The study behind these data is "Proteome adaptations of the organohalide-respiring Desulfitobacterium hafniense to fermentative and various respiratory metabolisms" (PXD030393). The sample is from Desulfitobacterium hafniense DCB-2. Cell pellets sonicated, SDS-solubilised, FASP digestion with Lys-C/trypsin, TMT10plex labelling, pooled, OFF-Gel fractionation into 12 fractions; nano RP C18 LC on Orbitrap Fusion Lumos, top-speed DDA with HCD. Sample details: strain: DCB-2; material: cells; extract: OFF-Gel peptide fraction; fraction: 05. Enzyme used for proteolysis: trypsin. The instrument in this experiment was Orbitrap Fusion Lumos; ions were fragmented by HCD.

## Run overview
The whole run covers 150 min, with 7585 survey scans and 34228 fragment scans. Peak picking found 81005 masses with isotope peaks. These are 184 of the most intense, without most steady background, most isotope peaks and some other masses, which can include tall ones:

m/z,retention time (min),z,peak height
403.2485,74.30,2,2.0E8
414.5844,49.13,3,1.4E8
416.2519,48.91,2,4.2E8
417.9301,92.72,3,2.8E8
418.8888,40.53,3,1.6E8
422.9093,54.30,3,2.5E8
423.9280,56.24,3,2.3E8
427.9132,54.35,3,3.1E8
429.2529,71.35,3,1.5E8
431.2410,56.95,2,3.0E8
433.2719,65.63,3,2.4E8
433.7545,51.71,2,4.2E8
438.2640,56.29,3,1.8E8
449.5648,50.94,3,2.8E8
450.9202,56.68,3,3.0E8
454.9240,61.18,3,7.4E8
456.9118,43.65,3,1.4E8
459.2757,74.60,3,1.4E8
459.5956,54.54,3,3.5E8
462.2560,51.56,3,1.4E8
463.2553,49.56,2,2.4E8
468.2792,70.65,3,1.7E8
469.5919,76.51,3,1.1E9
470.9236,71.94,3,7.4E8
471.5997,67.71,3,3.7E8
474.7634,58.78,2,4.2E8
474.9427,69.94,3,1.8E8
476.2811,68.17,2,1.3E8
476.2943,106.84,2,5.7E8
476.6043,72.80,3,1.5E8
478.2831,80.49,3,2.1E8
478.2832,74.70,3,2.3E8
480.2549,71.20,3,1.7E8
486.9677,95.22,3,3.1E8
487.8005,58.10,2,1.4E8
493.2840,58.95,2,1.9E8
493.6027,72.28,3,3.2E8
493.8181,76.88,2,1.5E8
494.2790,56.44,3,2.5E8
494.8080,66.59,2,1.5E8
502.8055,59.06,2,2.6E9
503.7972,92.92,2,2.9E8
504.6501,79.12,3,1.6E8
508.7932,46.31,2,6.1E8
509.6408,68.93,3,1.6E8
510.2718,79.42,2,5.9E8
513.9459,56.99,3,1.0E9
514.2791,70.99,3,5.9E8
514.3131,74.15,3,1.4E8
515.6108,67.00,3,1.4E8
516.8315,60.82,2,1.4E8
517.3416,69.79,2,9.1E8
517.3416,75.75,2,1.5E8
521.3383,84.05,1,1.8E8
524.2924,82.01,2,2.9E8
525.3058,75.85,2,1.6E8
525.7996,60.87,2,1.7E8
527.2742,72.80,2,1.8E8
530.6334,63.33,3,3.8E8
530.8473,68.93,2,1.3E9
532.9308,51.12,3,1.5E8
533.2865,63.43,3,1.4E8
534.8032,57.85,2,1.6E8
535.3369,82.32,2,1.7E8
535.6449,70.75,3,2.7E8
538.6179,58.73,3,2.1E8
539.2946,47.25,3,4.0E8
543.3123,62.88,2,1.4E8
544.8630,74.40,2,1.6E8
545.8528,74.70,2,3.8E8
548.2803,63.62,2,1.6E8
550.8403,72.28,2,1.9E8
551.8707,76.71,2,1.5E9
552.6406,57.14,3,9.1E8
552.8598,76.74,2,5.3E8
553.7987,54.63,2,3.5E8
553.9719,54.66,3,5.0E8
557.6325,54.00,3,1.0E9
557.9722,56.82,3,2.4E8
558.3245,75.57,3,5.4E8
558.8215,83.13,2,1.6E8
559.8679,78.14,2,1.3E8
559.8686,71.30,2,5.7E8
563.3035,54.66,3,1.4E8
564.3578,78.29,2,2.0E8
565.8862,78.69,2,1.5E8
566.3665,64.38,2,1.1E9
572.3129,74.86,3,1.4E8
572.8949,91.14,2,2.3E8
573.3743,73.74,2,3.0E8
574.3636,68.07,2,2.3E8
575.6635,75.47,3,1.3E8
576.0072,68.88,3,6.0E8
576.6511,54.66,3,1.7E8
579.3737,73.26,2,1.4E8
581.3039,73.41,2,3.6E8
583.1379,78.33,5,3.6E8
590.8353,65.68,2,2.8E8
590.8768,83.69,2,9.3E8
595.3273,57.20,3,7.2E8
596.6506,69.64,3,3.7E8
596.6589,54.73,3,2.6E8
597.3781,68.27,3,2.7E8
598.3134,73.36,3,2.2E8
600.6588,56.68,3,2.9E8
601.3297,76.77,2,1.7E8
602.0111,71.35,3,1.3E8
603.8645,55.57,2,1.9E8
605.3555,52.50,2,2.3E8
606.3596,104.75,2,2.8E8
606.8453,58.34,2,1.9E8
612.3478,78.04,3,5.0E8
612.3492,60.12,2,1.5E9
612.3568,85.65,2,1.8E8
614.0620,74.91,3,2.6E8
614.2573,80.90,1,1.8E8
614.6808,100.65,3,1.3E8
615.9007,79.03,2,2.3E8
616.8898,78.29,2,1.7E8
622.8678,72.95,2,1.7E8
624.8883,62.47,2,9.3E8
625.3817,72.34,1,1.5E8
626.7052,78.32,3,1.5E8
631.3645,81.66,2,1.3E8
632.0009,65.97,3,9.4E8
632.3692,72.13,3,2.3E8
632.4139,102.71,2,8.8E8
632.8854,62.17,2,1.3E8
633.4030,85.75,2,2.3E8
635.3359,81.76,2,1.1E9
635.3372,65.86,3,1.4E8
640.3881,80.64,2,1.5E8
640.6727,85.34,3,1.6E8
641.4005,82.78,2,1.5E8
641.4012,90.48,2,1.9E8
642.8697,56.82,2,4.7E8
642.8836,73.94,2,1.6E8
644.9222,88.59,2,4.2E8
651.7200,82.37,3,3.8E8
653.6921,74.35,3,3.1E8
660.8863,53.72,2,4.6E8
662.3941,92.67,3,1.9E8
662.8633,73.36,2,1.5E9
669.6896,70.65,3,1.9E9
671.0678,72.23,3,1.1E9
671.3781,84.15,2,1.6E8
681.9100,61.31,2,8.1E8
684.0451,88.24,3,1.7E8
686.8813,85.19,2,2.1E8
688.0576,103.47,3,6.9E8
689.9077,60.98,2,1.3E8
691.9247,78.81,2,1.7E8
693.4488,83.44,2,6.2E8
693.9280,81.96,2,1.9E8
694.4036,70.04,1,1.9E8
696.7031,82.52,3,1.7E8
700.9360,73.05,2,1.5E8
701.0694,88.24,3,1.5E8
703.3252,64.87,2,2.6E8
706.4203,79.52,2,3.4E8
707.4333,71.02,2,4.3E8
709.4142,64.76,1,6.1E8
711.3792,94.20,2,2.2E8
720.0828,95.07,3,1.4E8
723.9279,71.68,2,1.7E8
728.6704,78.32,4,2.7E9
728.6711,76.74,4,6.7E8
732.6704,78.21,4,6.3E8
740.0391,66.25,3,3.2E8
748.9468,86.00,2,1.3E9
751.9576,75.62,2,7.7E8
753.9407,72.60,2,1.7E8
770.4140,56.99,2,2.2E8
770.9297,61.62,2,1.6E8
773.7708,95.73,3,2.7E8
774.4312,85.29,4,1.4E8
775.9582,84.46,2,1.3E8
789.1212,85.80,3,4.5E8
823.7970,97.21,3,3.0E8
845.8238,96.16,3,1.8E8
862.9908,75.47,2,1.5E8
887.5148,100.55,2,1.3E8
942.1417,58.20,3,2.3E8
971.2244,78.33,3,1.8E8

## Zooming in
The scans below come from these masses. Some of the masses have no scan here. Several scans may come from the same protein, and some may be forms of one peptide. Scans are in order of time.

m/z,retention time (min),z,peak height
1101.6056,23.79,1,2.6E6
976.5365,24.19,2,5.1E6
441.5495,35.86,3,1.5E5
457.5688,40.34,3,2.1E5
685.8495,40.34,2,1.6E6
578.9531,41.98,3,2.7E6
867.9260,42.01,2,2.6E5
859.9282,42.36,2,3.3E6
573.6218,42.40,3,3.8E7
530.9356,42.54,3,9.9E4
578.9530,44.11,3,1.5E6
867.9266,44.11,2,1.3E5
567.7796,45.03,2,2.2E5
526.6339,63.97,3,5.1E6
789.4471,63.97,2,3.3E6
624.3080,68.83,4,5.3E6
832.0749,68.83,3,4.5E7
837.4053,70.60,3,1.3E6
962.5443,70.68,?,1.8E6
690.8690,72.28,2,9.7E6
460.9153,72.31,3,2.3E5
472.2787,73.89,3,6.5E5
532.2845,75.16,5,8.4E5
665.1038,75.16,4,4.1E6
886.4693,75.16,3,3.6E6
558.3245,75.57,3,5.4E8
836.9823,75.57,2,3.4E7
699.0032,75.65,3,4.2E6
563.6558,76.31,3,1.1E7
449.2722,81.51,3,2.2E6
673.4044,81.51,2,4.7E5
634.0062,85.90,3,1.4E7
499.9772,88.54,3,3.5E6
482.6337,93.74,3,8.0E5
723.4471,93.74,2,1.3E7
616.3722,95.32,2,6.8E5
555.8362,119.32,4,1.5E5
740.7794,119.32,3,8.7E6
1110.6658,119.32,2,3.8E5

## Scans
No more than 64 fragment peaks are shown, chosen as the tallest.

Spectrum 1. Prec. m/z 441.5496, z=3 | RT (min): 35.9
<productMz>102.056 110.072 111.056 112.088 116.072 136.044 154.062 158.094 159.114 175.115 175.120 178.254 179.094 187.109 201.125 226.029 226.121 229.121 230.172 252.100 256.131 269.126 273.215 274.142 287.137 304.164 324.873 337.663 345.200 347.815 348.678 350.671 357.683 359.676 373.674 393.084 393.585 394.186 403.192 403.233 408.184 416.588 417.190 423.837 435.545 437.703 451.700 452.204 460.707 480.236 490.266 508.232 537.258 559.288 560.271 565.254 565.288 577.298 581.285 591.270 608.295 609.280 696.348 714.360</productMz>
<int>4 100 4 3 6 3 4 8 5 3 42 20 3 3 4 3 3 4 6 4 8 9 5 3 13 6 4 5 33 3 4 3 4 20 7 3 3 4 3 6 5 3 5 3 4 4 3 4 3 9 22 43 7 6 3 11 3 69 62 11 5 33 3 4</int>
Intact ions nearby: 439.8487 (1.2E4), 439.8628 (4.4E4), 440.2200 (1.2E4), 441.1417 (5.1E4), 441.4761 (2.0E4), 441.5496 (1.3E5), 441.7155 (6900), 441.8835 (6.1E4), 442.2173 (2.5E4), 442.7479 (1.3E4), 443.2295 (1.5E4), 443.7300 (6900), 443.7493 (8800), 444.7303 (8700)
Likeliest peptide: [+229.1629]-DM[+31.9898]THSSVER, 90%
Protein: Adenylosuccinate lyase (Dhaf_4928, B8G0I6)
Ions assigned:
imm E	102.056
imm H	110.072
imm R-NH3	112.088
y1-NH3	158.094
internal-SV-CO	159.114
y1	175.120
internal-SV	187.109
internal-VE-CO	201.125
internal-VE	229.121
tag ion	230.172
internal-SSV-H2O	256.131
internal-SSV	274.142
y2-NH3	287.137
y2	304.164
b1	345.200
y6-H2O++	348.678
y6++	357.683
b4++	373.674
y3	403.233
b5-H2O++	408.184
b5++	417.190
parent-H2O+++	435.545
b6-H2O++	451.700
b6++	460.707
a2	480.236
y4	490.266
b2	508.232
y5-H2O	559.288
y5-NH3	560.271
y5	577.298
a3	581.285
b3-H2O	591.270
b3	609.280
y6-H2O	696.348
y6	714.360

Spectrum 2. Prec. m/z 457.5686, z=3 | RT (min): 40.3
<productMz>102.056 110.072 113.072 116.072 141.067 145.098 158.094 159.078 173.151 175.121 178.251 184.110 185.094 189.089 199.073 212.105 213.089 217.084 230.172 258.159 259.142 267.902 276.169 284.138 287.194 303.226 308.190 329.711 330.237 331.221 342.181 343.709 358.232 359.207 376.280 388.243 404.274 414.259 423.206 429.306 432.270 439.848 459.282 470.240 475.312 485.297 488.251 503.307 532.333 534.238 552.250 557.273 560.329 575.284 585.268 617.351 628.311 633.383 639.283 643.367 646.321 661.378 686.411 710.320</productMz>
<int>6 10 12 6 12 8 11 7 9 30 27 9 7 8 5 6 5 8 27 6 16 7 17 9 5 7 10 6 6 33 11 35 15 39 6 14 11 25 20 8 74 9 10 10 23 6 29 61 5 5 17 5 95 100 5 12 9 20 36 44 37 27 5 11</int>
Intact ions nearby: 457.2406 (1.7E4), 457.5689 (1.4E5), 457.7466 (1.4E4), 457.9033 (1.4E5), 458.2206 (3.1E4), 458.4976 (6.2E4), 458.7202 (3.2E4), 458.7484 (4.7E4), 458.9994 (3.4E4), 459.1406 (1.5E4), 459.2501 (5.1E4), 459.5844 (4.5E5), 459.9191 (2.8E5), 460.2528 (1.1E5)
Likeliest peptide: [+229.1629]-TTAGTASEM[+15.9949]TR, 99%
Protein: Iron-containing alcohol dehydrogenase (Dhaf_0514, B8FUT5)
Ions assigned:
imm E	102.056
internal-GT-H2O	141.067
y1-NH3	158.094
internal-GT	159.078
y1	175.121
internal-SE-CO	189.089
internal-SE-H2O	199.073
y3++	212.105
internal-SE	217.084
tag ion	230.172
y2-H2O	258.159
y2-NH3	259.142
y2	276.169
a1	303.226
b1	331.221
y3-CH4SO	359.207
a2	404.274
b2-H2O	414.259
y3	423.206
b2	432.270
a3	475.312
b3-H2O	485.297
y4-CH4SO	488.251
b3	503.307
a4	532.333
y4-H2O	534.238
y4	552.250
b4	560.329
y5-CH4SO	575.284
a5	633.383
y5	639.283
b5-H2O	643.367
y6-CH4SO	646.321
b5	661.378
y6	710.320

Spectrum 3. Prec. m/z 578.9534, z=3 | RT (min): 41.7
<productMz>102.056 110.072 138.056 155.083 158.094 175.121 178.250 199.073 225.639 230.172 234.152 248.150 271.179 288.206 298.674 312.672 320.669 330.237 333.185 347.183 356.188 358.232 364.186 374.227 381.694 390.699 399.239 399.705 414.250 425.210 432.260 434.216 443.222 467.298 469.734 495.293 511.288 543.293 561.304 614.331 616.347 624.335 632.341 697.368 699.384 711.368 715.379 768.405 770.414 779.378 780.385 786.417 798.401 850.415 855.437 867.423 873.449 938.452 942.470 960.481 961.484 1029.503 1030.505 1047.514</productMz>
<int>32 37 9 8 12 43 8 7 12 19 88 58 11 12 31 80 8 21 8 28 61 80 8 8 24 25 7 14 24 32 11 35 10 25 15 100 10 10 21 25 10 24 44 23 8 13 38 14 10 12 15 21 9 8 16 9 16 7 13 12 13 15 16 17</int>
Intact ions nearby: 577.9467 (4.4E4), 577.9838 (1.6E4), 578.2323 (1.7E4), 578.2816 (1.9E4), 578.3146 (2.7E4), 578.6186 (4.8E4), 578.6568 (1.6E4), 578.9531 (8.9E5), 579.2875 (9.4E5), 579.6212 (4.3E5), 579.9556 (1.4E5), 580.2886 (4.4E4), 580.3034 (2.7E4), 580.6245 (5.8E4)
Likeliest peptide: [+229.1629]-QHESSSAM[+31.9898]AEQLR, 90%
Protein: Phage shock protein A, PspA (Dhaf_3317, B8G2I5)
Ions assigned:
imm E	102.056
imm H	110.072
y1-NH3	158.094
y1	175.121
tag ion	230.172
b2++	248.150
y2-NH3	271.179
y2	288.206
b3++	312.672
a1	330.237
b4-H2O++	347.183
b4++	356.188
b1	358.232
b5-H2O++	390.699
y3-NH3	399.239
b5++	399.705
b6-H2O++	434.216
b6++	443.222
a2	467.298
b7-H2O++	469.734
b2	495.293
y5	616.347
b3	624.335
b4	711.368
y6	779.378
b5-H2O	780.385
b5	798.401
y7	850.415
b6-H2O	867.423

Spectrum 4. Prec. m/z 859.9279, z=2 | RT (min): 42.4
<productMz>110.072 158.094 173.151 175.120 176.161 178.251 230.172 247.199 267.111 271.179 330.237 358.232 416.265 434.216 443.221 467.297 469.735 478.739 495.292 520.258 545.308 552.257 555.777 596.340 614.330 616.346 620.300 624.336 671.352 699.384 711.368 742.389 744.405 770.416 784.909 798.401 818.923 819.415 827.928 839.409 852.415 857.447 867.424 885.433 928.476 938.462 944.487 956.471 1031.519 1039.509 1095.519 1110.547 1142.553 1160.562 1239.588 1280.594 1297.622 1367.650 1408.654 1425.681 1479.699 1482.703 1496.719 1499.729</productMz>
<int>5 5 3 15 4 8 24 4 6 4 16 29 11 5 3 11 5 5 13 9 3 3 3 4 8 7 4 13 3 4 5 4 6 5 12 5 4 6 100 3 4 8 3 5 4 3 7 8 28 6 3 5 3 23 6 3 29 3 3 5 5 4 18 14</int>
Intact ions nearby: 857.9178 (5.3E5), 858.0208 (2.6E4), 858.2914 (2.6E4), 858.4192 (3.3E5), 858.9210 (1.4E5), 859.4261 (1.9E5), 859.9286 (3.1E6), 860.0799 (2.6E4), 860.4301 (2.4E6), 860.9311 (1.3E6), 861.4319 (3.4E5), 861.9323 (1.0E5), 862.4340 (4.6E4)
Compared with scan 3, this peptide measures about 16.00 Da lighter. Shared peaks include scan 3's b1, b2, b3, b4, b5, b6++, y1 and y5.
Likeliest peptide: [+229.1629]-QHESSSAM[+15.9949]AEQLR, 99%
Protein: Phage shock protein A, PspA (Dhaf_3317, B8G2I5)
Ions assigned:
imm H	110.072
y1-NH3	158.094
y1	175.120
tag ion	230.172
y2-NH3	271.179
a1	330.237
b1	358.232
y3	416.265
b6-H2O++	434.216
b6++	443.221
a2	467.297
b7-H2O++	469.735
b7++	478.739
b2	495.292
y4	545.308
b8++	552.257
a3	596.340
y5	616.346
b3	624.336
y6-CH4SO	699.384
b4	711.368
y7-CH4SO	770.416
b5	798.401
parent-CH4SO++	827.928
b6-H2O	867.424
b6	885.433
a7	928.476
b7-H2O	938.462
y9-CH4SO	944.487
b7	956.471
y10-CH4SO	1031.519
b8-CH4SO	1039.509
y10	1095.519
b9-CH4SO	1110.547
y11-CH4SO	1160.562
b10-CH4SO	1239.588
y12-CH4SO	1297.622
b11-CH4SO	1367.650

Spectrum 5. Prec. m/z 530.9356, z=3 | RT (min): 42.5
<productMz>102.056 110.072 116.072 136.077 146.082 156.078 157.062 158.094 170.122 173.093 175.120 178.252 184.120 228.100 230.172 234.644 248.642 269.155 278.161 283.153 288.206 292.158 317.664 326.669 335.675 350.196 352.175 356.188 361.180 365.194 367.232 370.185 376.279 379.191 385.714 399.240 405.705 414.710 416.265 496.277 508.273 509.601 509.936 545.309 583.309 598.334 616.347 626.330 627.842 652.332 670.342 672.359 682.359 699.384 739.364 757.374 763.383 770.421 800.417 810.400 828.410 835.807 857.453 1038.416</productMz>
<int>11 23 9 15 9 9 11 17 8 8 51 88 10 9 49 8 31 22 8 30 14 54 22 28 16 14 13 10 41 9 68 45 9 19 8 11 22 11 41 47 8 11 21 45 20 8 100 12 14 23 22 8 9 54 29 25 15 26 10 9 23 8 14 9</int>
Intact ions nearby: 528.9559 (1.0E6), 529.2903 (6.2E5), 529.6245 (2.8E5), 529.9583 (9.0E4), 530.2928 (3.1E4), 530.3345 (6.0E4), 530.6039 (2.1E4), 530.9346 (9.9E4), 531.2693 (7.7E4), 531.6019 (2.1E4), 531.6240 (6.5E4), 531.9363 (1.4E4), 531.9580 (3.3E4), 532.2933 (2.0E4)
Relative to scan 4, this peptide measures about 128.06 Da lighter. Recurring here: that scan's y1, y3, y4 and y5. Shifted by that mass: scan 4's b2 to 367.232 (b1 here), b3 to 496.277 (b2 here), b4 to 583.309 (b3 here), b5 to 670.342 (b4 here), b6 to 757.374 (b5 here).
Likeliest peptide: [+229.1629]-HESSSAM[+15.9949]AEQLR, 99%
Protein: Phage shock protein A, PspA (Dhaf_3317, B8G2I5)
Ions assigned:
imm E	102.056
imm H	110.072
y1-NH3	158.094
y1	175.120
b1++	184.120
tag ion	230.172
b2++	248.642
b3-H2O++	283.153
y2	288.206
b3++	292.158
b4-H2O++	326.669
b4++	335.675
b1	367.232
b5-H2O++	370.185
b5++	379.191
y3-NH3	399.240
b6-H2O++	405.705
b6++	414.710
y3	416.265
b2	496.277
parent-CH4SO+++	509.601
parent-CH4SO+++ M+1	509.936
y4	545.309
b3	583.309
y5-H2O	598.334
y5	616.347
b4-H2O	652.332
b4	670.342
y6-CH4SO	699.384
b5-H2O	739.364
b5	757.374
y6	763.383
y7-CH4SO	770.421
a6	800.417
b6-H2O	810.400
b6	828.410
y8-CH4SO	857.453

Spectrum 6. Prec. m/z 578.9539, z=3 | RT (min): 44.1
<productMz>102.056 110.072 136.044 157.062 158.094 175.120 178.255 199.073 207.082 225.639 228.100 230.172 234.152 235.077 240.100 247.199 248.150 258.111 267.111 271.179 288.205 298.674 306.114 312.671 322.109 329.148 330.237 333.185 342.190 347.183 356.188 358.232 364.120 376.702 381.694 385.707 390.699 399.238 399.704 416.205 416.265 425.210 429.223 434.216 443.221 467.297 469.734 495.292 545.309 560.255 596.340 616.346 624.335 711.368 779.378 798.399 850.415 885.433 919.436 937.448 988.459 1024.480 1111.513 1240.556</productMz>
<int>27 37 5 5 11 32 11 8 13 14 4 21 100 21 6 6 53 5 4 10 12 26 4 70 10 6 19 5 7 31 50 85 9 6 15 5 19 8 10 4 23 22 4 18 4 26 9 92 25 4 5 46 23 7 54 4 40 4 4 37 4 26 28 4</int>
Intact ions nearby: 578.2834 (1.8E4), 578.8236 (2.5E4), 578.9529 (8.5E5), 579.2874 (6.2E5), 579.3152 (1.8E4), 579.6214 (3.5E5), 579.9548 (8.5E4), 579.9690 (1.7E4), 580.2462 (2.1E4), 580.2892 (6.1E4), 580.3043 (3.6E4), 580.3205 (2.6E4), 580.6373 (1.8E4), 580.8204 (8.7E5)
The same precursor as scan 3, but 2 min later. Shared peaks include scan 3's b5, b5++, b6++, y1, y2, y5, y6 and y7.
Likeliest peptide: [+229.1629]-QHESSSAM[+31.9898]AEQLR, 90%
Protein: Phage shock protein A, PspA (Dhaf_3317, B8G2I5)
Ions assigned:
imm E	102.056
imm H	110.072
y1-NH3	158.094
y1	175.120
internal-AM[+31.9898]-CO	207.082
tag ion	230.172
internal-AM[+31.9898]	235.077
internal-EQ-H2O	240.100
b2++	248.150
internal-EQ	258.111
internal-HE	267.111
y2-NH3	271.179
y2	288.205
internal-AM[+31.9898]A	306.114
b3++	312.671
internal-SAM[+31.9898]	322.109
internal-AEQ	329.148
a1	330.237
b4-H2O++	347.183
b4++	356.188
b1	358.232
internal-M[+31.9898]AE	364.120
b5-H2O++	390.699
y3-NH3	399.238
b5++	399.704
y3	416.265
b6-H2O++	434.216
b6++	443.221
a2	467.297
b7-H2O++	469.734
b2	495.292
y4	545.309
b8++	560.255
a3	596.340
y5	616.346
b3	624.335
b4	711.368
y6	779.378
b5	798.399
y7	850.415
b6	885.433
y8-H2O	919.436
y8	937.448
y9	1024.480
y10	1111.513
y11	1240.556

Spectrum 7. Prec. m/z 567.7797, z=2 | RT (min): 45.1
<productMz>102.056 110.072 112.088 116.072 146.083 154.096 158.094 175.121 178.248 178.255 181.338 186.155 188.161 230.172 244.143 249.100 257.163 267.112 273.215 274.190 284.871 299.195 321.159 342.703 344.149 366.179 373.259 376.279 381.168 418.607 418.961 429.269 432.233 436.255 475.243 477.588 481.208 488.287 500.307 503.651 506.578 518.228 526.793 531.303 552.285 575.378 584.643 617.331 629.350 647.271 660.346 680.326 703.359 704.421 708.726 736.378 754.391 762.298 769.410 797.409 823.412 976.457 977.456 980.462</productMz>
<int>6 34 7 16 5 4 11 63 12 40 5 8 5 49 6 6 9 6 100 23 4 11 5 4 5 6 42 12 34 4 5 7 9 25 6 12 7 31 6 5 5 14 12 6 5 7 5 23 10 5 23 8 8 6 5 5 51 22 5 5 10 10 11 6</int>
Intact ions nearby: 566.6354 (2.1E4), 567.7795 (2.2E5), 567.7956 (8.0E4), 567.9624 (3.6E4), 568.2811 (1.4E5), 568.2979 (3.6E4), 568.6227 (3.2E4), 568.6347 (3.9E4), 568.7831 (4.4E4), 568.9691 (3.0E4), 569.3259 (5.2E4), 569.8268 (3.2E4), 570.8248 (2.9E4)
Likeliest peptide: [+229.1629]-C[+47.9847]HEDVVR, 90%
Protein: Cytochrome c nitrate reductase, small subunit (Dhaf_4235, B8FUH2)
Ions assigned:
imm E	102.056
imm H	110.072
imm R-NH3	112.088
y1-NH3	158.094
y1	175.121
tag ion	230.172
y2-NH3	257.163
y2	274.190
internal-EDV	344.149
y3	373.259
b1	381.168
internal-HEDV	481.208
y4	488.287
b2	518.228
y5	617.331
b3	647.271
y6-H2O	736.378
y6	754.391
b4	762.298

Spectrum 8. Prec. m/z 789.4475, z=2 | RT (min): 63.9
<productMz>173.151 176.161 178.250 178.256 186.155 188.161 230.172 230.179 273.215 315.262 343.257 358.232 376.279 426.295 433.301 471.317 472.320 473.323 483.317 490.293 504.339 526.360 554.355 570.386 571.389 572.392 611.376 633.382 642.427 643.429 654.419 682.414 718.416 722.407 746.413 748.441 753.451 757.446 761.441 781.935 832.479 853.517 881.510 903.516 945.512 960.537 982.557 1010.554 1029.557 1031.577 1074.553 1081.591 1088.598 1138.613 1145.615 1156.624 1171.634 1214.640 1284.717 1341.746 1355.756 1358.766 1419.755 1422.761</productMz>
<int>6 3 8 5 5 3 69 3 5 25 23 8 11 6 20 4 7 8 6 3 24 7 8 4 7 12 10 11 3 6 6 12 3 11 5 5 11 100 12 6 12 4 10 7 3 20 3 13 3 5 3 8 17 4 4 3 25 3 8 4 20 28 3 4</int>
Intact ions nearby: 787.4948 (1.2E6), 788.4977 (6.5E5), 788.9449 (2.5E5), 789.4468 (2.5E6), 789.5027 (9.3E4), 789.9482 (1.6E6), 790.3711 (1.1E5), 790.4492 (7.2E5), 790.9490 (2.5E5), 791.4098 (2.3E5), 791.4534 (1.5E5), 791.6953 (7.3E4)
Likeliest peptide: [+229.1629]-LM[+15.9949]GAGAAQEAGK[+229.1629], 99%
Protein: Iron-containing alcohol dehydrogenase (Dhaf_0514, B8FUT5)
Ions assigned:
tag ion	230.172
a1	315.262
b1	343.257
y1	376.279
b2-CH4SO	426.295
y2	433.301
b3-CH4SO	483.317
b2	490.293
y3	504.339
b4-CH4SO	554.355
b5-CH4SO	611.376
y4	633.382
b6-CH4SO	682.414
a6	718.416
b6	746.413
b7-CH4SO	753.451
parent-CH4SO++	757.446
y5	761.441
y6	832.479
b8-CH4SO	881.510
y7	903.516
b8	945.512
y8	960.537
b9-CH4SO	1010.554
y9	1031.577
b9	1074.553
b10-CH4SO	1081.591
y10	1088.598
b11-CH4SO	1138.613
y11-CH4SO	1171.634

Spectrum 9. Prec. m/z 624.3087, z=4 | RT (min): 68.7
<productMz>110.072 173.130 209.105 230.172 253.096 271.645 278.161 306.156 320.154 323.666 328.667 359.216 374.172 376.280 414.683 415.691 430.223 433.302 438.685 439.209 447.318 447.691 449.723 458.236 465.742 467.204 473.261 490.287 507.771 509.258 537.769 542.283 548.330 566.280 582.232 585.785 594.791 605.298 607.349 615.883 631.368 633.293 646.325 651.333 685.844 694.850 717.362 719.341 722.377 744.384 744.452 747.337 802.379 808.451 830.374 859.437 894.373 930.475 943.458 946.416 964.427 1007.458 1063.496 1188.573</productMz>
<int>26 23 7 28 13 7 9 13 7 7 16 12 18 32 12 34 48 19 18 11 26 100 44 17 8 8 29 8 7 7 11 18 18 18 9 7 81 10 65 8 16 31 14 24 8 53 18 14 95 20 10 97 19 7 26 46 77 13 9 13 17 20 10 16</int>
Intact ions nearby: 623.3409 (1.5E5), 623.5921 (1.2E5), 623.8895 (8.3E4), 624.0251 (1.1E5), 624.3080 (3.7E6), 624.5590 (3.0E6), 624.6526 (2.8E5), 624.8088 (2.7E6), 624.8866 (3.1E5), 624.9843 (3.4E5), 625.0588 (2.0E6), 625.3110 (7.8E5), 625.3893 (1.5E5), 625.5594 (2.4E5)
Likeliest peptide: [+229.1629]-ENC[+57.0215]NM[+15.9949]IVSLGGGSAHDC[+57.0215]AK[+229.1629], 99%
Protein: Iron-containing alcohol dehydrogenase (Dhaf_0514, B8FUT5)
Ions assigned:
imm H	110.072
internal-AH	209.105
tag ion	230.172
internal-HD	253.096
b1	359.216
y1	376.280
y5++	430.223
y2	447.318
y6++	465.742
b2	473.261
y7++	509.258
y8++	537.769
y9++	566.280
y10-H2O++	585.785
y10++	594.791
a3	605.298
y3	607.349
b3	633.293
y11++	651.333
y12-H2O++	685.844
y12++	694.850
a4	719.341
y4	722.377
y13++	744.384
b4	747.337
b5-CH4SO	830.374
y5	859.437
b5	894.373
y6	930.475
b6-CH4SO	943.458
b6	1007.458
y10	1188.573
Apparently also in the isolation window: [+229.1629]-AQC[+57.0215]GAC[+57.0215]SVIM[+15.9949]DGK[+229.1629] (3+, m/z 624.32): y2 433.302, y3 548.330, b4 646.325, b5 717.362, y5 808.451, b7 964.427, b8 1063.496

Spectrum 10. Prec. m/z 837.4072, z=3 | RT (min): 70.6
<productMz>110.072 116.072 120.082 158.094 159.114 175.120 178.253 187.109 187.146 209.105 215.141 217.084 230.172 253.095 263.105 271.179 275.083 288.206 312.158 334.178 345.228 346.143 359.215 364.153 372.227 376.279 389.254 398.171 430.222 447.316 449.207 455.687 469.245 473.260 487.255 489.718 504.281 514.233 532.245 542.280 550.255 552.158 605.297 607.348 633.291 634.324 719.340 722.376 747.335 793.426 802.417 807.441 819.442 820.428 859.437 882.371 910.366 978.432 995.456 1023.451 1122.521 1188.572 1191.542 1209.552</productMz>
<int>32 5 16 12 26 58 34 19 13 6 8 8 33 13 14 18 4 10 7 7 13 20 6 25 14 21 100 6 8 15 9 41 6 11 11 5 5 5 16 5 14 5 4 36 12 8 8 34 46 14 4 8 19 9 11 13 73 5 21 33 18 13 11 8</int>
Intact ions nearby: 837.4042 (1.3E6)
Compared with scan 9, this peptide measures about 15.99 Da heavier. Recurring here: that scan's b4, y1, y2, y3, y4, y5, y5++ and y10. Shifted by that mass: that scan's b5 to 910.366, b6 to 1023.451.
Likeliest peptide: [+229.1629]-ENC[+57.0215]NM[+31.9898]IVSLGGGSAHDC[+57.0215]AK[+229.1629], 90%
Protein: Iron-containing alcohol dehydrogenase (Dhaf_0514, B8FUT5)
Ions assigned:
imm H	110.072
tag ion	230.172
b1	359.215
y1	376.279
y5++	430.222
y2	447.316
b2	473.260
internal-NC[+57.0215]NM[+31.9898]	552.158
a3	605.297
y3	607.348
b3	633.291
a4	719.340
y4	722.376
b4	747.335
y5	859.437
a5	882.371
b5	910.366
a6	995.456
b6	1023.451
b7	1122.521
y10	1188.572
b8-H2O	1191.542
b8	1209.552

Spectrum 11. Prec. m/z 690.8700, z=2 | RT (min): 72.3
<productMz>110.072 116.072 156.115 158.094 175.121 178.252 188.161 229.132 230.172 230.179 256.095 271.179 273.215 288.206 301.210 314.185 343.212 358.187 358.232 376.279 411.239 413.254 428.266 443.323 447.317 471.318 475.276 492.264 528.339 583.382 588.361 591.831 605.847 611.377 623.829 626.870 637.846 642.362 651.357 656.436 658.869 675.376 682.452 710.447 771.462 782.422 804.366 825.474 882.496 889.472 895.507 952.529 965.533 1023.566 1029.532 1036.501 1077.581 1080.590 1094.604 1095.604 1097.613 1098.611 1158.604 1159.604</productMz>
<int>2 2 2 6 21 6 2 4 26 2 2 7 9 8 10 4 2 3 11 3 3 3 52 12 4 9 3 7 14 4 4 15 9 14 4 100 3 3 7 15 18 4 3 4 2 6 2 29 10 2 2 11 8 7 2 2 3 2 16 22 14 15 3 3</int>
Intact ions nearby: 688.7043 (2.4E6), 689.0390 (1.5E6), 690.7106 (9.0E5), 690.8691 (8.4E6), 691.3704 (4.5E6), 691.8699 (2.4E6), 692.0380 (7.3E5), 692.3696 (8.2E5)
Likeliest peptide: [+229.1629]-AGLGM[+15.9949]VDGM[+15.9949]LR, 99%
Protein: Uracil phosphoribosyltransferase (upp, B8FZ68)
Ions assigned:
y1-NH3	158.094
y1	175.121
tag ion	230.172
y2-NH3	271.179
a1	273.215
y2	288.206
b1	301.210
b2	358.232
y4-CH4SO	428.266
a3	443.323
b3	471.318
y4	492.264
b4	528.339
b5-CH4SO	611.377
y6-CH4SO	642.362
parent-CH4SO++	658.869
b5	675.376
b6-CH4SO	710.447
b7-CH4SO	825.474
b8-CH4SO	882.496
b7	889.472
b9-CH4SO	1029.532

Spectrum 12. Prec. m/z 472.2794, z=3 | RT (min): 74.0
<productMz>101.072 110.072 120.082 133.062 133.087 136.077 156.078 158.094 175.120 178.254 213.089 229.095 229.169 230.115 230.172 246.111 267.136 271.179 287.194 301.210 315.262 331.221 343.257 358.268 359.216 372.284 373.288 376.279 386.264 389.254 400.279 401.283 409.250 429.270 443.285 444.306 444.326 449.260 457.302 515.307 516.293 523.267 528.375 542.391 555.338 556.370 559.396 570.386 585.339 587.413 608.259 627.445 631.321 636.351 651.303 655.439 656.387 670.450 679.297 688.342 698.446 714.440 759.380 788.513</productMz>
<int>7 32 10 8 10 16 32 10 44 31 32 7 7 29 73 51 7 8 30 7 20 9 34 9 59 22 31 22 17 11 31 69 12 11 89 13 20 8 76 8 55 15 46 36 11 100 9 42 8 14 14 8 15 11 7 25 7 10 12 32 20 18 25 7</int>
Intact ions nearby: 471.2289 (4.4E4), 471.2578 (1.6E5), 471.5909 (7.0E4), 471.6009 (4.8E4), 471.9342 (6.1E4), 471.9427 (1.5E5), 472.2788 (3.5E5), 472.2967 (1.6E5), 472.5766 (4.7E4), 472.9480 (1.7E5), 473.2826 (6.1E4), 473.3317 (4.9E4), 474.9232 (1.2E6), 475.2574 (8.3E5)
Likeliest peptide: [+229.1629]-GVGLVAGN[+0.9840]GGNIR picked at isotope +1, 90%
Protein: Iron-containing alcohol dehydrogenase (Dhaf_0514, B8FUT5)
Ions assigned:
y1-NH3	158.094
y1	175.120
internal-GGN	229.095
tag ion	230.172
y2-NH3	271.179
b1	287.194
a2	358.268
b2	386.264
b3	443.285
y5	516.293
a4	528.375
b4	556.370
a5	627.445
y6	631.321
b5	655.439
y7	688.342
y8	759.380

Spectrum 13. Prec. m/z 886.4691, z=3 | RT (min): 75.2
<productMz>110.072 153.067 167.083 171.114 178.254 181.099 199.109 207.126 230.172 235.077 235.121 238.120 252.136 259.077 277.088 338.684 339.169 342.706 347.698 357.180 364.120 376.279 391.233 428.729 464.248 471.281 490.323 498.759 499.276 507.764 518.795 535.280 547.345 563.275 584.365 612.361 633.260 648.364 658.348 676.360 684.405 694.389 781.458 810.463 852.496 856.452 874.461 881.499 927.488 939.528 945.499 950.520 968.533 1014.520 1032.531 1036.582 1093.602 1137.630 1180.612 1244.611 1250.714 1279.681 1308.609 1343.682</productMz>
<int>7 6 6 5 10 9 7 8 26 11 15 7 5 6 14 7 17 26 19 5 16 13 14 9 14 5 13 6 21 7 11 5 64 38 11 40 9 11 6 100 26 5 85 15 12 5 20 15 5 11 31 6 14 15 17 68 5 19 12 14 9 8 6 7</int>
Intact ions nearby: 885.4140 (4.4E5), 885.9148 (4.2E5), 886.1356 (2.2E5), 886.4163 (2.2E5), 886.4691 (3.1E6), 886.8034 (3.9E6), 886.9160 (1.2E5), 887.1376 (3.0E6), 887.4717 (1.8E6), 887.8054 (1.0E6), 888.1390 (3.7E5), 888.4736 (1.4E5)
Likeliest peptide: [+229.1629]-GM[+15.9949]ELPTASM[+15.9949]EVITPSAPHGNK[+229.1629], 99%
Protein: SMC domain protein (Dhaf_0103, B8FY67)
Ions assigned:
imm H	110.072
internal-PT-CO	171.114
internal-PT-H2O	181.099
internal-PT	199.109
internal-PH-CO	207.126
tag ion	230.172
internal-SM[+15.9949]	235.077
internal-PH	235.121
internal-M[+15.9949]E-H2O	259.077
internal-M[+15.9949]E	277.088
y4++	342.706
internal-PTAS	357.180
internal-SM[+15.9949]E	364.120
y1	376.279
y5++	391.233
y2	490.323
b3-CH4SO	499.276
y8++	518.795
a3	535.280
y3	547.345
b3	563.275
b4-CH4SO	612.361
internal-PTASM[+15.9949]E	633.260
a4	648.364
b4-H2O	658.348
b4	676.360
y4	684.405
y5	781.458
b6-CH4SO	810.463
y6	852.496
b6-H2O	856.452
b6	874.461
b7-CH4SO	881.499
b7-H2O	927.488
y7	939.528
b7	945.499
b8-CH4SO	968.533
b8-H2O	1014.520
b8	1032.531
y8	1036.582
y9	1137.630
b10-CH4SO	1244.611
y10	1250.714
b10	1308.609
b11-CH4SO	1343.682

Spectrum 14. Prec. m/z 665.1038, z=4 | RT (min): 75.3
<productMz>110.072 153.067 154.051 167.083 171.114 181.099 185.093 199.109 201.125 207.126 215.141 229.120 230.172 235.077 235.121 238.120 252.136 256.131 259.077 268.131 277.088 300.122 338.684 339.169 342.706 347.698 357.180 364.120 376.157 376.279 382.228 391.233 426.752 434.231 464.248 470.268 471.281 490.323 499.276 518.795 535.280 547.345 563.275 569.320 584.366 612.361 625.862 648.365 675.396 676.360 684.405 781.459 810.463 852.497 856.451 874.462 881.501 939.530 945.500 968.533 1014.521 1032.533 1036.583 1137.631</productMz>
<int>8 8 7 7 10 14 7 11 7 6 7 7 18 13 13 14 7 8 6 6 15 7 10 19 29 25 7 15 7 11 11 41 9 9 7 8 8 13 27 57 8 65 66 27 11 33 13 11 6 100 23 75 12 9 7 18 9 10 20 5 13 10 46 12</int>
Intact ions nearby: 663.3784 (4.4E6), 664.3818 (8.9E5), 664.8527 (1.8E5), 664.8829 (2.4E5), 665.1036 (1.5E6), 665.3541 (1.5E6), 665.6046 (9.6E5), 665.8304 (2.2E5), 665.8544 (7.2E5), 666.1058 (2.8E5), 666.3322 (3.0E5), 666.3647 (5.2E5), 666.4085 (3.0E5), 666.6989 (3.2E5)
Same neutral mass as scan 13, at another charge and at about the same time. Shared peaks include scan 13's y4++, y5, y5++, y6, y7, y8, y8++ and y9.
Likeliest peptide: [+229.1629]-GM[+15.9949]ELPTASM[+15.9949]EVITPSAPHGNK[+229.1629], 99%
Protein: SMC domain protein (Dhaf_0103, B8FY67)
Ions assigned:
imm H	110.072
internal-PS-H2O	167.083
internal-PT-CO	171.114
internal-PT-H2O	181.099
internal-PS	185.093
internal-PT	199.109
internal-EV-CO	201.125
internal-PH-CO	207.126
internal-IT	215.141
internal-EV	229.120
tag ion	230.172
internal-SM[+15.9949]	235.077
internal-PH	235.121
internal-PSA-H2O	238.120
internal-PSA	256.131
internal-M[+15.9949]E-H2O	259.077
internal-M[+15.9949]E	277.088
y4++	342.706
internal-PTAS	357.180
internal-SM[+15.9949]E	364.120
internal-M[+15.9949]EV	376.157
y1	376.279
y5++	391.233
y6++	426.752
b2	434.231
y7++	470.268
y2	490.323
b3-CH4SO	499.276
y8++	518.795
a3	535.280
y3	547.345
b3	563.275
y9++	569.320
b4-CH4SO	612.361
y10++	625.862
a4	648.365
y11++	675.396
b4	676.360
y4	684.405
y5	781.459
b6-CH4SO	810.463
y6	852.497
b6-H2O	856.451
b6	874.462
b7-CH4SO	881.501
y7	939.530
b7	945.500
b8-CH4SO	968.533
b8-H2O	1014.521
b8	1032.533
y8	1036.583
y9	1137.631

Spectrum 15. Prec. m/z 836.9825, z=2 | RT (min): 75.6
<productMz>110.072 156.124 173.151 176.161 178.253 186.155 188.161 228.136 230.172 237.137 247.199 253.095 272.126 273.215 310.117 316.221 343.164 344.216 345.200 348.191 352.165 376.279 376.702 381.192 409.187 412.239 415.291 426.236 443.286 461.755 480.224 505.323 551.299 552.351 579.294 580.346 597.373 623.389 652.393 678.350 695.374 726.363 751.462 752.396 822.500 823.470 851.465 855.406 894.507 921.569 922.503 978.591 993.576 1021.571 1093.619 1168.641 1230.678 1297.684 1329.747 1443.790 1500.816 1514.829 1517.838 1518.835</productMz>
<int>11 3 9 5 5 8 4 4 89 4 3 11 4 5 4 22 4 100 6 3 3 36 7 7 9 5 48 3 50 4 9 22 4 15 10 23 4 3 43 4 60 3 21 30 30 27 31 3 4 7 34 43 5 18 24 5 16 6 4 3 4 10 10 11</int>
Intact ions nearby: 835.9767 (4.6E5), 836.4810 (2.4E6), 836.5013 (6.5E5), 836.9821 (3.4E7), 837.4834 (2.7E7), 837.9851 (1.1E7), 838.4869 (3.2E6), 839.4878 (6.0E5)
Likeliest peptide: [+229.1629]-NVHDGVAVFEK[+229.1629], 99%
Protein: Iron-containing alcohol dehydrogenase (Dhaf_0514, B8FUT5)
Ions assigned:
imm H	110.072
internal-GVA	228.136
tag ion	230.172
internal-VH	237.137
internal-HD	253.095
internal-DGV	272.126
internal-HDG	310.117
a1	316.221
internal-DGVA	343.164
b1	344.216
internal-VHD	352.165
y1	376.279
b5++	376.702
internal-VHDG	409.187
a2	415.291
b6++	426.236
b2	443.286
b7++	461.755
y2	505.323
a3	552.351
b3	580.346
y3	652.393
b4-NH3	678.350
b4	695.374
y4	751.462
b5	752.396
y5	822.500
a6	823.470
b6	851.465
a7	894.507
y6	921.569
b7	922.503
y7	978.591
a8	993.576
b8	1021.571
y8	1093.619
b9	1168.641
y9	1230.678
b10	1297.684
y10	1329.747

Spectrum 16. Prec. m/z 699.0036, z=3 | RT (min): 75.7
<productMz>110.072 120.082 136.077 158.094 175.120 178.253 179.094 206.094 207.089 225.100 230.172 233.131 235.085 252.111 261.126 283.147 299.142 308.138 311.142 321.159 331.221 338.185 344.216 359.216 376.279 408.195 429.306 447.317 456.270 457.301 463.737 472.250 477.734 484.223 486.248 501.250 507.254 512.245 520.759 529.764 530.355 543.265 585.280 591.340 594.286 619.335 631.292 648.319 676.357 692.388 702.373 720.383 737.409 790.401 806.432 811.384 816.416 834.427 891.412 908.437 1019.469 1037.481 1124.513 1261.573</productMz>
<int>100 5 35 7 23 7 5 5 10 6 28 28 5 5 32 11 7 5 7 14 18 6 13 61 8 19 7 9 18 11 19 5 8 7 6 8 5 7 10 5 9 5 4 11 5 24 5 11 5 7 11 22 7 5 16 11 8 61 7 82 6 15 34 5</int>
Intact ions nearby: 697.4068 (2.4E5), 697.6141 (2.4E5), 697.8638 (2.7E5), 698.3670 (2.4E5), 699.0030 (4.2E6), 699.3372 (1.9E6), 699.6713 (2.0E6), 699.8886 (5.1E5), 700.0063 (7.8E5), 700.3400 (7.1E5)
Likeliest peptide: [+229.1629]-EPYTNHSEPYFYYR, 99%
Protein: SMC domain protein (Dhaf_0103, B8FY67)
Ions assigned:
imm H	110.072
imm F	120.082
imm Y	136.077
y1-NH3	158.094
y1	175.120
internal-HS-H2O	207.089
internal-HS	225.100
tag ion	230.172
internal-PY-CO	233.131
internal-NH	252.111
internal-PY	261.126
internal-YF-CO	283.147
internal-YF	311.142
y2-NH3	321.159
a1	331.221
y2	338.185
b1	359.216
internal-PYF	408.195
b2	456.270
b6-NH3++	477.734
y3-NH3	484.223
b6++	486.248
y3	501.250
b7-H2O++	520.759
b7++	529.764
b8-H2O++	585.280
a3	591.340
b8++	594.286
b3	619.335
y9++	631.292
y4	648.319
a4	692.388
b4-H2O	702.373
b4	720.383
a5	806.432
y5	811.384
b5-H2O	816.416
b5	834.427
y6-NH3	891.412
y6	908.437
y7-H2O	1019.469
y7	1037.481
y8	1124.513
y9	1261.573

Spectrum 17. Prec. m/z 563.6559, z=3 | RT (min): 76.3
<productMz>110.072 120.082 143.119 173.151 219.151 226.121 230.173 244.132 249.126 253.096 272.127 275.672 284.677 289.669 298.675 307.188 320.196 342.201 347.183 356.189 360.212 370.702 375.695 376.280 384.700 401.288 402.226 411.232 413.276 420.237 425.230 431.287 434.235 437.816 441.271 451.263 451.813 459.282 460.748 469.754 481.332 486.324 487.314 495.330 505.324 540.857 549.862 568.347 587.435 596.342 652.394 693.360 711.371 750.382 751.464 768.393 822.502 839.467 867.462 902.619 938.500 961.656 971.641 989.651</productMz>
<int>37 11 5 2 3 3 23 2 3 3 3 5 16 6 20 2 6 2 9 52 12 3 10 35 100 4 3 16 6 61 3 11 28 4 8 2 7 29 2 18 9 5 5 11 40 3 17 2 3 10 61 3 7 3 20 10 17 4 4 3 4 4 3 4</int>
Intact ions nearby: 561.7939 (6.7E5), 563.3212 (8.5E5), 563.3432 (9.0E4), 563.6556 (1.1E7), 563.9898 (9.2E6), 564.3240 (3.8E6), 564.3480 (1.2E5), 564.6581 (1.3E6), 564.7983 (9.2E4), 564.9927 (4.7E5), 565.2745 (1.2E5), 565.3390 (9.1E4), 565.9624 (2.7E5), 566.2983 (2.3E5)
Likeliest peptide: no reliable match

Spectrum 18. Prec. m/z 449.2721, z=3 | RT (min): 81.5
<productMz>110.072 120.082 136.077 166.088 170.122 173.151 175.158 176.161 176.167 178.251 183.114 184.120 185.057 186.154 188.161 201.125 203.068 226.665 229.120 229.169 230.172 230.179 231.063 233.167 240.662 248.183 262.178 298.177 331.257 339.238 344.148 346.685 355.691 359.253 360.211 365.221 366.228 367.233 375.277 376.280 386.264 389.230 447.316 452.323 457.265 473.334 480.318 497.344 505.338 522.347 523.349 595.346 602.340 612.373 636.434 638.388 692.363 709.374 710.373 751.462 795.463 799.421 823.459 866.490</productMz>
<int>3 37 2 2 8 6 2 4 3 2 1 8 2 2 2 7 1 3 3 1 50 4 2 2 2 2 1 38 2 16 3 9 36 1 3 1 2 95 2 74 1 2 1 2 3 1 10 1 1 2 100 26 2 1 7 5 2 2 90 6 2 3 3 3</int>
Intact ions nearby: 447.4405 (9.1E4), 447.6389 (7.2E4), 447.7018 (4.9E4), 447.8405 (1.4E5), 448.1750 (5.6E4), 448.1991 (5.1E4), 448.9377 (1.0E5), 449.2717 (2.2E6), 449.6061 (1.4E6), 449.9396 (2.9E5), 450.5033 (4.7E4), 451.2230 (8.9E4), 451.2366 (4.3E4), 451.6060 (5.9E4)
Likeliest peptide: [+229.1629]-HIDDIFK[+229.1629], 99%
Protein: Adenylosuccinate lyase (Dhaf_4928, B8G0I6)
Ions assigned:
imm H	110.072
imm F	120.082
b1++	184.120
internal-ID-CO	201.125
internal-DD-CO	203.068
internal-ID	229.120
tag ion	230.172
internal-DD	231.063
b2++	240.662
y2++	262.178
b3++	298.177
a1	339.238
internal-IDD	344.148
b4-H2O++	346.685
b4++	355.691
y1-NH3	359.253
b1	367.233
y1	376.280
a2	452.323
b2	480.318
y2-H2O	505.338
y2	523.349
b3	595.346
y3	636.434
b4-H2O	692.363
b4	710.373
y4	751.462
a5	795.463
b5	823.459
y5	866.490

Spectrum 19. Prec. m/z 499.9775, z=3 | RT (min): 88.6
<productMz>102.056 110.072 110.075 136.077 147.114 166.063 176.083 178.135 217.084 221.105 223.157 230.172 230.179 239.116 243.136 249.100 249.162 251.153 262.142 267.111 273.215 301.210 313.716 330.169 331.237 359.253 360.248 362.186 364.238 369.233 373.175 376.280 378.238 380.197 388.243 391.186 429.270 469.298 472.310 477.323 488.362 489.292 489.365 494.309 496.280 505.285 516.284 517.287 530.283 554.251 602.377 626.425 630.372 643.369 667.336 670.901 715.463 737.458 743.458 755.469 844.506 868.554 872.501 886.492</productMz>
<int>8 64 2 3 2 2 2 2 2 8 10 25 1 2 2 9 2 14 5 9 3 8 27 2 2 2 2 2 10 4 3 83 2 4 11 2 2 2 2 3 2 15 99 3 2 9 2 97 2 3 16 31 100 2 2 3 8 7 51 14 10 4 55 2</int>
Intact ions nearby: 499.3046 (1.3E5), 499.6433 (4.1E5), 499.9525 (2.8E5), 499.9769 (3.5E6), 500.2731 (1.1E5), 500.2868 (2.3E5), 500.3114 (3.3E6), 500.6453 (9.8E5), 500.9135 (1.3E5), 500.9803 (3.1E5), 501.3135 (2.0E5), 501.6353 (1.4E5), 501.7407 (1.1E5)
Likeliest peptide: [+229.1629]-ASELLEHLK[+229.1629], 99%
Protein: Transcriptional regulator, MerR family (Dhaf_0114, B8FZA0)
Ions assigned:
imm E	102.056
imm H	110.072
internal-SE	217.084
internal-HL-CO	223.157
tag ion	230.172
internal-EH-CO	239.116
internal-EL	243.136
internal-EH-H2O	249.100
internal-HL	251.153
internal-EH	267.111
a1	273.215
b1	301.210
y3++	313.716
internal-SEL	330.169
y1-NH3	359.253
a2	360.248
internal-LEH-H2O	362.186
y4-H2O++	369.233
y1	376.280
y4++	378.238
internal-LEH	380.197
b2	388.243
a3	489.292
y2	489.365
b7-H2O++	496.280
b7++	505.285
b3	517.287
a4	602.377
y3	626.425
b4	630.372
a5	715.463
y4-H2O	737.458
b5	743.458
y4	755.469
a6	844.506
y5	868.554
b6	872.501

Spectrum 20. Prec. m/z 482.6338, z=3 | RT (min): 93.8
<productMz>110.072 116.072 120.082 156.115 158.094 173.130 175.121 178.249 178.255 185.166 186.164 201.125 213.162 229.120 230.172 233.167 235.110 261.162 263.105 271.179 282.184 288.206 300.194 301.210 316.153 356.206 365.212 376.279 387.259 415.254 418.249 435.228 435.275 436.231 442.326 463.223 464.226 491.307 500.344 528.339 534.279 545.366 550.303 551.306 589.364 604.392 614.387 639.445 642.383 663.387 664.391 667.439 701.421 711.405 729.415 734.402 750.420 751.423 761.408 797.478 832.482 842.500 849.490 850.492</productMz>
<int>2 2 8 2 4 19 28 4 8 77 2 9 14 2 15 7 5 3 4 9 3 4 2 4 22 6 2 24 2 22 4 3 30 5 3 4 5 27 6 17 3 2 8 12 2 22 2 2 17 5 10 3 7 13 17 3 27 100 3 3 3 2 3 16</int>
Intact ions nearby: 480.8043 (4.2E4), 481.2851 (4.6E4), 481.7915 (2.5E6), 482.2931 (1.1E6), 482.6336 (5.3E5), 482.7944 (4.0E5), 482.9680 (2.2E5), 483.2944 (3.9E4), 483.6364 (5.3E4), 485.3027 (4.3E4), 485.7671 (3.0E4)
Likeliest peptide: [+229.1629]-ANLNSLLDK[+229.1629], 99%
Protein: Phage shock protein A, PspA (Dhaf_3317, B8G2I5)
Ions assigned:
tag ion	230.172
b1	301.210
y1	376.279
a2	387.259
b2	415.254
y2	491.307
a3	500.344
b3	528.339
y3	604.392
a4	614.387
b4	642.383
a5	701.421
b5-H2O	711.405
b5	729.415
b6	842.500

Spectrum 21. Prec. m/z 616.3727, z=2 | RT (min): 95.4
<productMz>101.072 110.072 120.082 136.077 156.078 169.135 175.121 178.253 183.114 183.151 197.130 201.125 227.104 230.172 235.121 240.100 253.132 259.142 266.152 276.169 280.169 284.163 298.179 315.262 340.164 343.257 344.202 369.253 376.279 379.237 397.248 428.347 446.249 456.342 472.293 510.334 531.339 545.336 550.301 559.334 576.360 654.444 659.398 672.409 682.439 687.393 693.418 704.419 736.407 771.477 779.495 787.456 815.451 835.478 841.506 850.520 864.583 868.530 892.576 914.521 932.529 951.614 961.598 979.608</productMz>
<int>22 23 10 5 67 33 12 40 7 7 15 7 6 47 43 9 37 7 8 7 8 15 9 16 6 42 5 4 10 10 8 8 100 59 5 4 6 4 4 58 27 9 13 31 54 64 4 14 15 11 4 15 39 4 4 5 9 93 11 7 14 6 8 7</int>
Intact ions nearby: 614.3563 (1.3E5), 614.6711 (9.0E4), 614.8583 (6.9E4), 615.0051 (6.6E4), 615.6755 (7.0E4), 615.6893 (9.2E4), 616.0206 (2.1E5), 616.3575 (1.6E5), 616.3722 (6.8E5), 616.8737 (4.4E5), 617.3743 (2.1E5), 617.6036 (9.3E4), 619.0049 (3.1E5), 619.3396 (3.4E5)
Likeliest peptide: [+229.1629]-LLPEPLSPH, 99%
Protein: Transcriptional regulator, MerR family (Dhaf_0114, B8FZA0)
Ions assigned:
imm H	110.072
y1	156.078
tag ion	230.172
y2-H2O	235.121
y2	253.132
internal-PLS-H2O	280.169
internal-PLS	298.179
a1	315.262
y3	340.164
b1	343.257
a2	428.347
b2	456.342
y5	550.301
a4	654.444
b4	682.439
b5	779.495
a6	864.583
b6	892.576
a7	951.614
b7-H2O	961.598
b7	979.608

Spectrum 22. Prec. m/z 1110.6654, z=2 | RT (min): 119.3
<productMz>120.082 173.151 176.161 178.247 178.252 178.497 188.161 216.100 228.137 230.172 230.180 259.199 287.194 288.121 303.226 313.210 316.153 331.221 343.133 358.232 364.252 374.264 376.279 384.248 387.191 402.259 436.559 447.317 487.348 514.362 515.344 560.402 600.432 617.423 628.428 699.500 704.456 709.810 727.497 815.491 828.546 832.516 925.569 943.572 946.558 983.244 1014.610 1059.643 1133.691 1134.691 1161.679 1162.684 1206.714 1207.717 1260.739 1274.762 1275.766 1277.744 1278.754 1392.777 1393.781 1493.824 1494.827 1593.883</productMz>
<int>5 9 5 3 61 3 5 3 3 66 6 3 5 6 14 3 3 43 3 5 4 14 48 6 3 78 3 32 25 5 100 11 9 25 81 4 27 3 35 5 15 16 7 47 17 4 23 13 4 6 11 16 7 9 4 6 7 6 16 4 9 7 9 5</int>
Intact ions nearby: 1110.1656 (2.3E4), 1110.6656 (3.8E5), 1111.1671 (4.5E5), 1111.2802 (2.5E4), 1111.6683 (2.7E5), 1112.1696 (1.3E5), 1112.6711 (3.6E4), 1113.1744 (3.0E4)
Likeliest peptide: [+229.1629]-TALLVTDAFLNQSGLAK[+229.1629], 99%
Protein: Iron-containing alcohol dehydrogenase (Dhaf_0514, B8FUT5)
Ions assigned:
imm F	120.082
internal-QS	216.100
internal-LN	228.137
tag ion	230.172
internal-TDA	288.121
a1	303.226
internal-VTD	316.153
b1	331.221
a2	374.264
y1	376.279
b2-H2O	384.248
internal-VTDA	387.191
b2	402.259
y2	447.317
a3	487.348
b3	515.344
y3	560.402
a4	600.432
y4	617.423
b4	628.428
a5	699.500
y5	704.456
b5	727.497
y6-NH3	815.491
b6	828.546
y6	832.516
b7-H2O	925.569
b7	943.572
y7	946.558
b8	1014.610
y8	1059.643
a9	1133.691
a9 M+1	1134.691
b9	1161.679
y9	1206.714
y9 M+1	1207.717
b10	1274.762
b10 M+1	1275.766
y10	1277.744
y11	1392.777
y12	1493.824
y12 M+1	1494.827

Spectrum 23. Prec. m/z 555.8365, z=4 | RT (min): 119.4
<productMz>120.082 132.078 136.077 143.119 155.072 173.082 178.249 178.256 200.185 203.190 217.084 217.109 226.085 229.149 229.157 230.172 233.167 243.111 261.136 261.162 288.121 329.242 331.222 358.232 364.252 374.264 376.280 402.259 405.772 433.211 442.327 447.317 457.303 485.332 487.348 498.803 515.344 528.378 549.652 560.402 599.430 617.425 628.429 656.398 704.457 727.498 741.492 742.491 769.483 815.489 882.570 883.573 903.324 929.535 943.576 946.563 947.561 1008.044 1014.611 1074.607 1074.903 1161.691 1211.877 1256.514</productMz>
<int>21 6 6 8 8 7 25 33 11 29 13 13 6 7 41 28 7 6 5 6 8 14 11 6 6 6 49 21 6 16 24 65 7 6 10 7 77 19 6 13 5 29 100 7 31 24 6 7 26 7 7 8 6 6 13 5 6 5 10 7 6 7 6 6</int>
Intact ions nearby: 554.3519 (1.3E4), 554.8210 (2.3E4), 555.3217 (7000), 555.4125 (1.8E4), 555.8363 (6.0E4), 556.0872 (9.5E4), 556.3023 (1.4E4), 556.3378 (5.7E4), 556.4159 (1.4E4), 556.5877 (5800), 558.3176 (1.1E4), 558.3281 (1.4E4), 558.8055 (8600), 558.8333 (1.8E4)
Same neutral mass as scan 22, in a different charge state and at about the same time. Recurring here: that scan's b8, b9, y1, y2, y3, y4, y5 and y7.
Likeliest peptide: [+229.1629]-TALLVTDAFLNQSGLAK[+229.1629], 99%
Protein: Iron-containing alcohol dehydrogenase (Dhaf_0514, B8FUT5)
Ions assigned:
imm F	120.082
internal-TD	217.084
tag ion	230.172
internal-FL-CO	233.167
internal-NQ	243.111
internal-FL	261.162
internal-TDA	288.121
b1	331.222
a2	374.264
y1	376.280
b2	402.259
y2	447.317
a3	487.348
b3	515.344
y3	560.402
y4	617.425
b4	628.429
y5	704.457
b5	727.498
y6-NH3	815.489
y7-NH3	929.535
b7	943.576
y7	946.563
y7 M+1	947.561
b8	1014.611
b9	1161.691

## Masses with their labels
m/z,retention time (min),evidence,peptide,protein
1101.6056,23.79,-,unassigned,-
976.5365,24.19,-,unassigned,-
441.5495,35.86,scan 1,[+229.1629]-DM[+31.9898]THSSVER,Adenylosuccinate lyase (B8G0I6)
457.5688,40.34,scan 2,[+229.1629]-TTAGTASEM[+15.9949]TR,Iron-containing alcohol dehydrogenase (B8FUT5)
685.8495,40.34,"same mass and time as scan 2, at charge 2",[+229.1629]-TTAGTASEM[+15.9949]TR,Iron-containing alcohol dehydrogenase (B8FUT5)
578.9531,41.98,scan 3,[+229.1629]-QHESSSAM[+31.9898]AEQLR,"Phage shock protein A, PspA (B8G2I5)"
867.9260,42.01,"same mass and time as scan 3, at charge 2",[+229.1629]-QHESSSAM[+31.9898]AEQLR,"Phage shock protein A, PspA (B8G2I5)"
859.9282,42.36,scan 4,[+229.1629]-QHESSSAM[+15.9949]AEQLR,"Phage shock protein A, PspA (B8G2I5)"
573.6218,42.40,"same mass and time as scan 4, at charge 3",[+229.1629]-QHESSSAM[+15.9949]AEQLR,"Phage shock protein A, PspA (B8G2I5)"
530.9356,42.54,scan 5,[+229.1629]-HESSSAM[+15.9949]AEQLR,"Phage shock protein A, PspA (B8G2I5)"
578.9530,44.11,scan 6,[+229.1629]-QHESSSAM[+31.9898]AEQLR,"Phage shock protein A, PspA (B8G2I5)"
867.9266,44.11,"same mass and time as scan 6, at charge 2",[+229.1629]-QHESSSAM[+31.9898]AEQLR,"Phage shock protein A, PspA (B8G2I5)"
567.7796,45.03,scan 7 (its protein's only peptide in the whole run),[+229.1629]-C[+47.9847]HEDVVR,"Cytochrome c nitrate reductase, small subunit (B8FUH2) (rests on one peptide)"
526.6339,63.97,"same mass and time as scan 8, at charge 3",[+229.1629]-LM[+15.9949]GAGAAQEAGK[+229.1629],Iron-containing alcohol dehydrogenase (B8FUT5)
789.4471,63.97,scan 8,[+229.1629]-LM[+15.9949]GAGAAQEAGK[+229.1629],Iron-containing alcohol dehydrogenase (B8FUT5)
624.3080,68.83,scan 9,[+229.1629]-ENC[+57.0215]NM[+15.9949]IVSLGGGSAHDC[+57.0215]AK[+229.1629],Iron-containing alcohol dehydrogenase (B8FUT5)
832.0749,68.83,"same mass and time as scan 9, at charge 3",[+229.1629]-ENC[+57.0215]NM[+15.9949]IVSLGGGSAHDC[+57.0215]AK[+229.1629],Iron-containing alcohol dehydrogenase (B8FUT5)
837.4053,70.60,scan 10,[+229.1629]-ENC[+57.0215]NM[+31.9898]IVSLGGGSAHDC[+57.0215]AK[+229.1629],Iron-containing alcohol dehydrogenase (B8FUT5)
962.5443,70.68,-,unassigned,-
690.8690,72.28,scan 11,[+229.1629]-AGLGM[+15.9949]VDGM[+15.9949]LR,upp
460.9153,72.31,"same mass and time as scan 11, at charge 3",[+229.1629]-AGLGM[+15.9949]VDGM[+15.9949]LR,upp
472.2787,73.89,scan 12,[+229.1629]-GVGLVAGN[+0.9840]GGNIR picked at isotope +1,Iron-containing alcohol dehydrogenase (B8FUT5)
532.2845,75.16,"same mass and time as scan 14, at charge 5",[+229.1629]-GM[+15.9949]ELPTASM[+15.9949]EVITPSAPHGNK[+229.1629],SMC domain protein (B8FY67)
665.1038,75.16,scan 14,[+229.1629]-GM[+15.9949]ELPTASM[+15.9949]EVITPSAPHGNK[+229.1629],SMC domain protein (B8FY67)
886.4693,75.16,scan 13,[+229.1629]-GM[+15.9949]ELPTASM[+15.9949]EVITPSAPHGNK[+229.1629],SMC domain protein (B8FY67)
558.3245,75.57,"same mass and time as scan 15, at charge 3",[+229.1629]-NVHDGVAVFEK[+229.1629],Iron-containing alcohol dehydrogenase (B8FUT5)
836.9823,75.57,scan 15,[+229.1629]-NVHDGVAVFEK[+229.1629],Iron-containing alcohol dehydrogenase (B8FUT5)
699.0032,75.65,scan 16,[+229.1629]-EPYTNHSEPYFYYR,SMC domain protein (B8FY67)
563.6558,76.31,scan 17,unassigned,-
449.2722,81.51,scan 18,[+229.1629]-HIDDIFK[+229.1629],Adenylosuccinate lyase (B8G0I6)
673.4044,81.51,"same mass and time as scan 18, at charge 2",[+229.1629]-HIDDIFK[+229.1629],Adenylosuccinate lyase (B8G0I6)
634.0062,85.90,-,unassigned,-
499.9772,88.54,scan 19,[+229.1629]-ASELLEHLK[+229.1629],"Transcriptional regulator, MerR family (B8FZA0)"
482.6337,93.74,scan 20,[+229.1629]-ANLNSLLDK[+229.1629],"Phage shock protein A, PspA (B8G2I5)"
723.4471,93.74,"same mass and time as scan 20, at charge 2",[+229.1629]-ANLNSLLDK[+229.1629],"Phage shock protein A, PspA (B8G2I5)"
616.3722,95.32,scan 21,[+229.1629]-LLPEPLSPH,"Transcriptional regulator, MerR family (B8FZA0)"
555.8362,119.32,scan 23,[+229.1629]-TALLVTDAFLNQSGLAK[+229.1629],Iron-containing alcohol dehydrogenase (B8FUT5)
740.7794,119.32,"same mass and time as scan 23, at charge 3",[+229.1629]-TALLVTDAFLNQSGLAK[+229.1629],Iron-containing alcohol dehydrogenase (B8FUT5)
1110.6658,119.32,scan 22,[+229.1629]-TALLVTDAFLNQSGLAK[+229.1629],Iron-containing alcohol dehydrogenase (B8FUT5)

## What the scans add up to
- Scans 1 and 18: 2 peptides of Adenylosuccinate lyase (Dhaf_4928, B8G0I6). These scans cover residues 303-311 and 421-427 of its 433 residues.
- Scans 2, 8, 9, 10, 12, 15, 22 and 23: 6 peptides of Iron-containing alcohol dehydrogenase (Dhaf_0514, B8FUT5). These scans cover residues 17-28, 37-53, 80-122 and 142-152 of its 387 residues.
- Scans 3, 4, 5, 6 and 20: 3 peptides of Phage shock protein A, PspA (Dhaf_3317, B8G2I5). These scans cover residues 13-21 and 107-119 of its 222 residues.
- Scans 13, 14 and 16: 2 peptides of SMC domain protein (Dhaf_0103, B8FY67). These scans cover residues 78-98 and 124-137 of its 395 residues.
- Scans 19 and 21: 2 peptides of Transcriptional regulator, MerR family (Dhaf_0114, B8FZA0). These scans cover residues 113-121 and 154-162 of its 329 residues.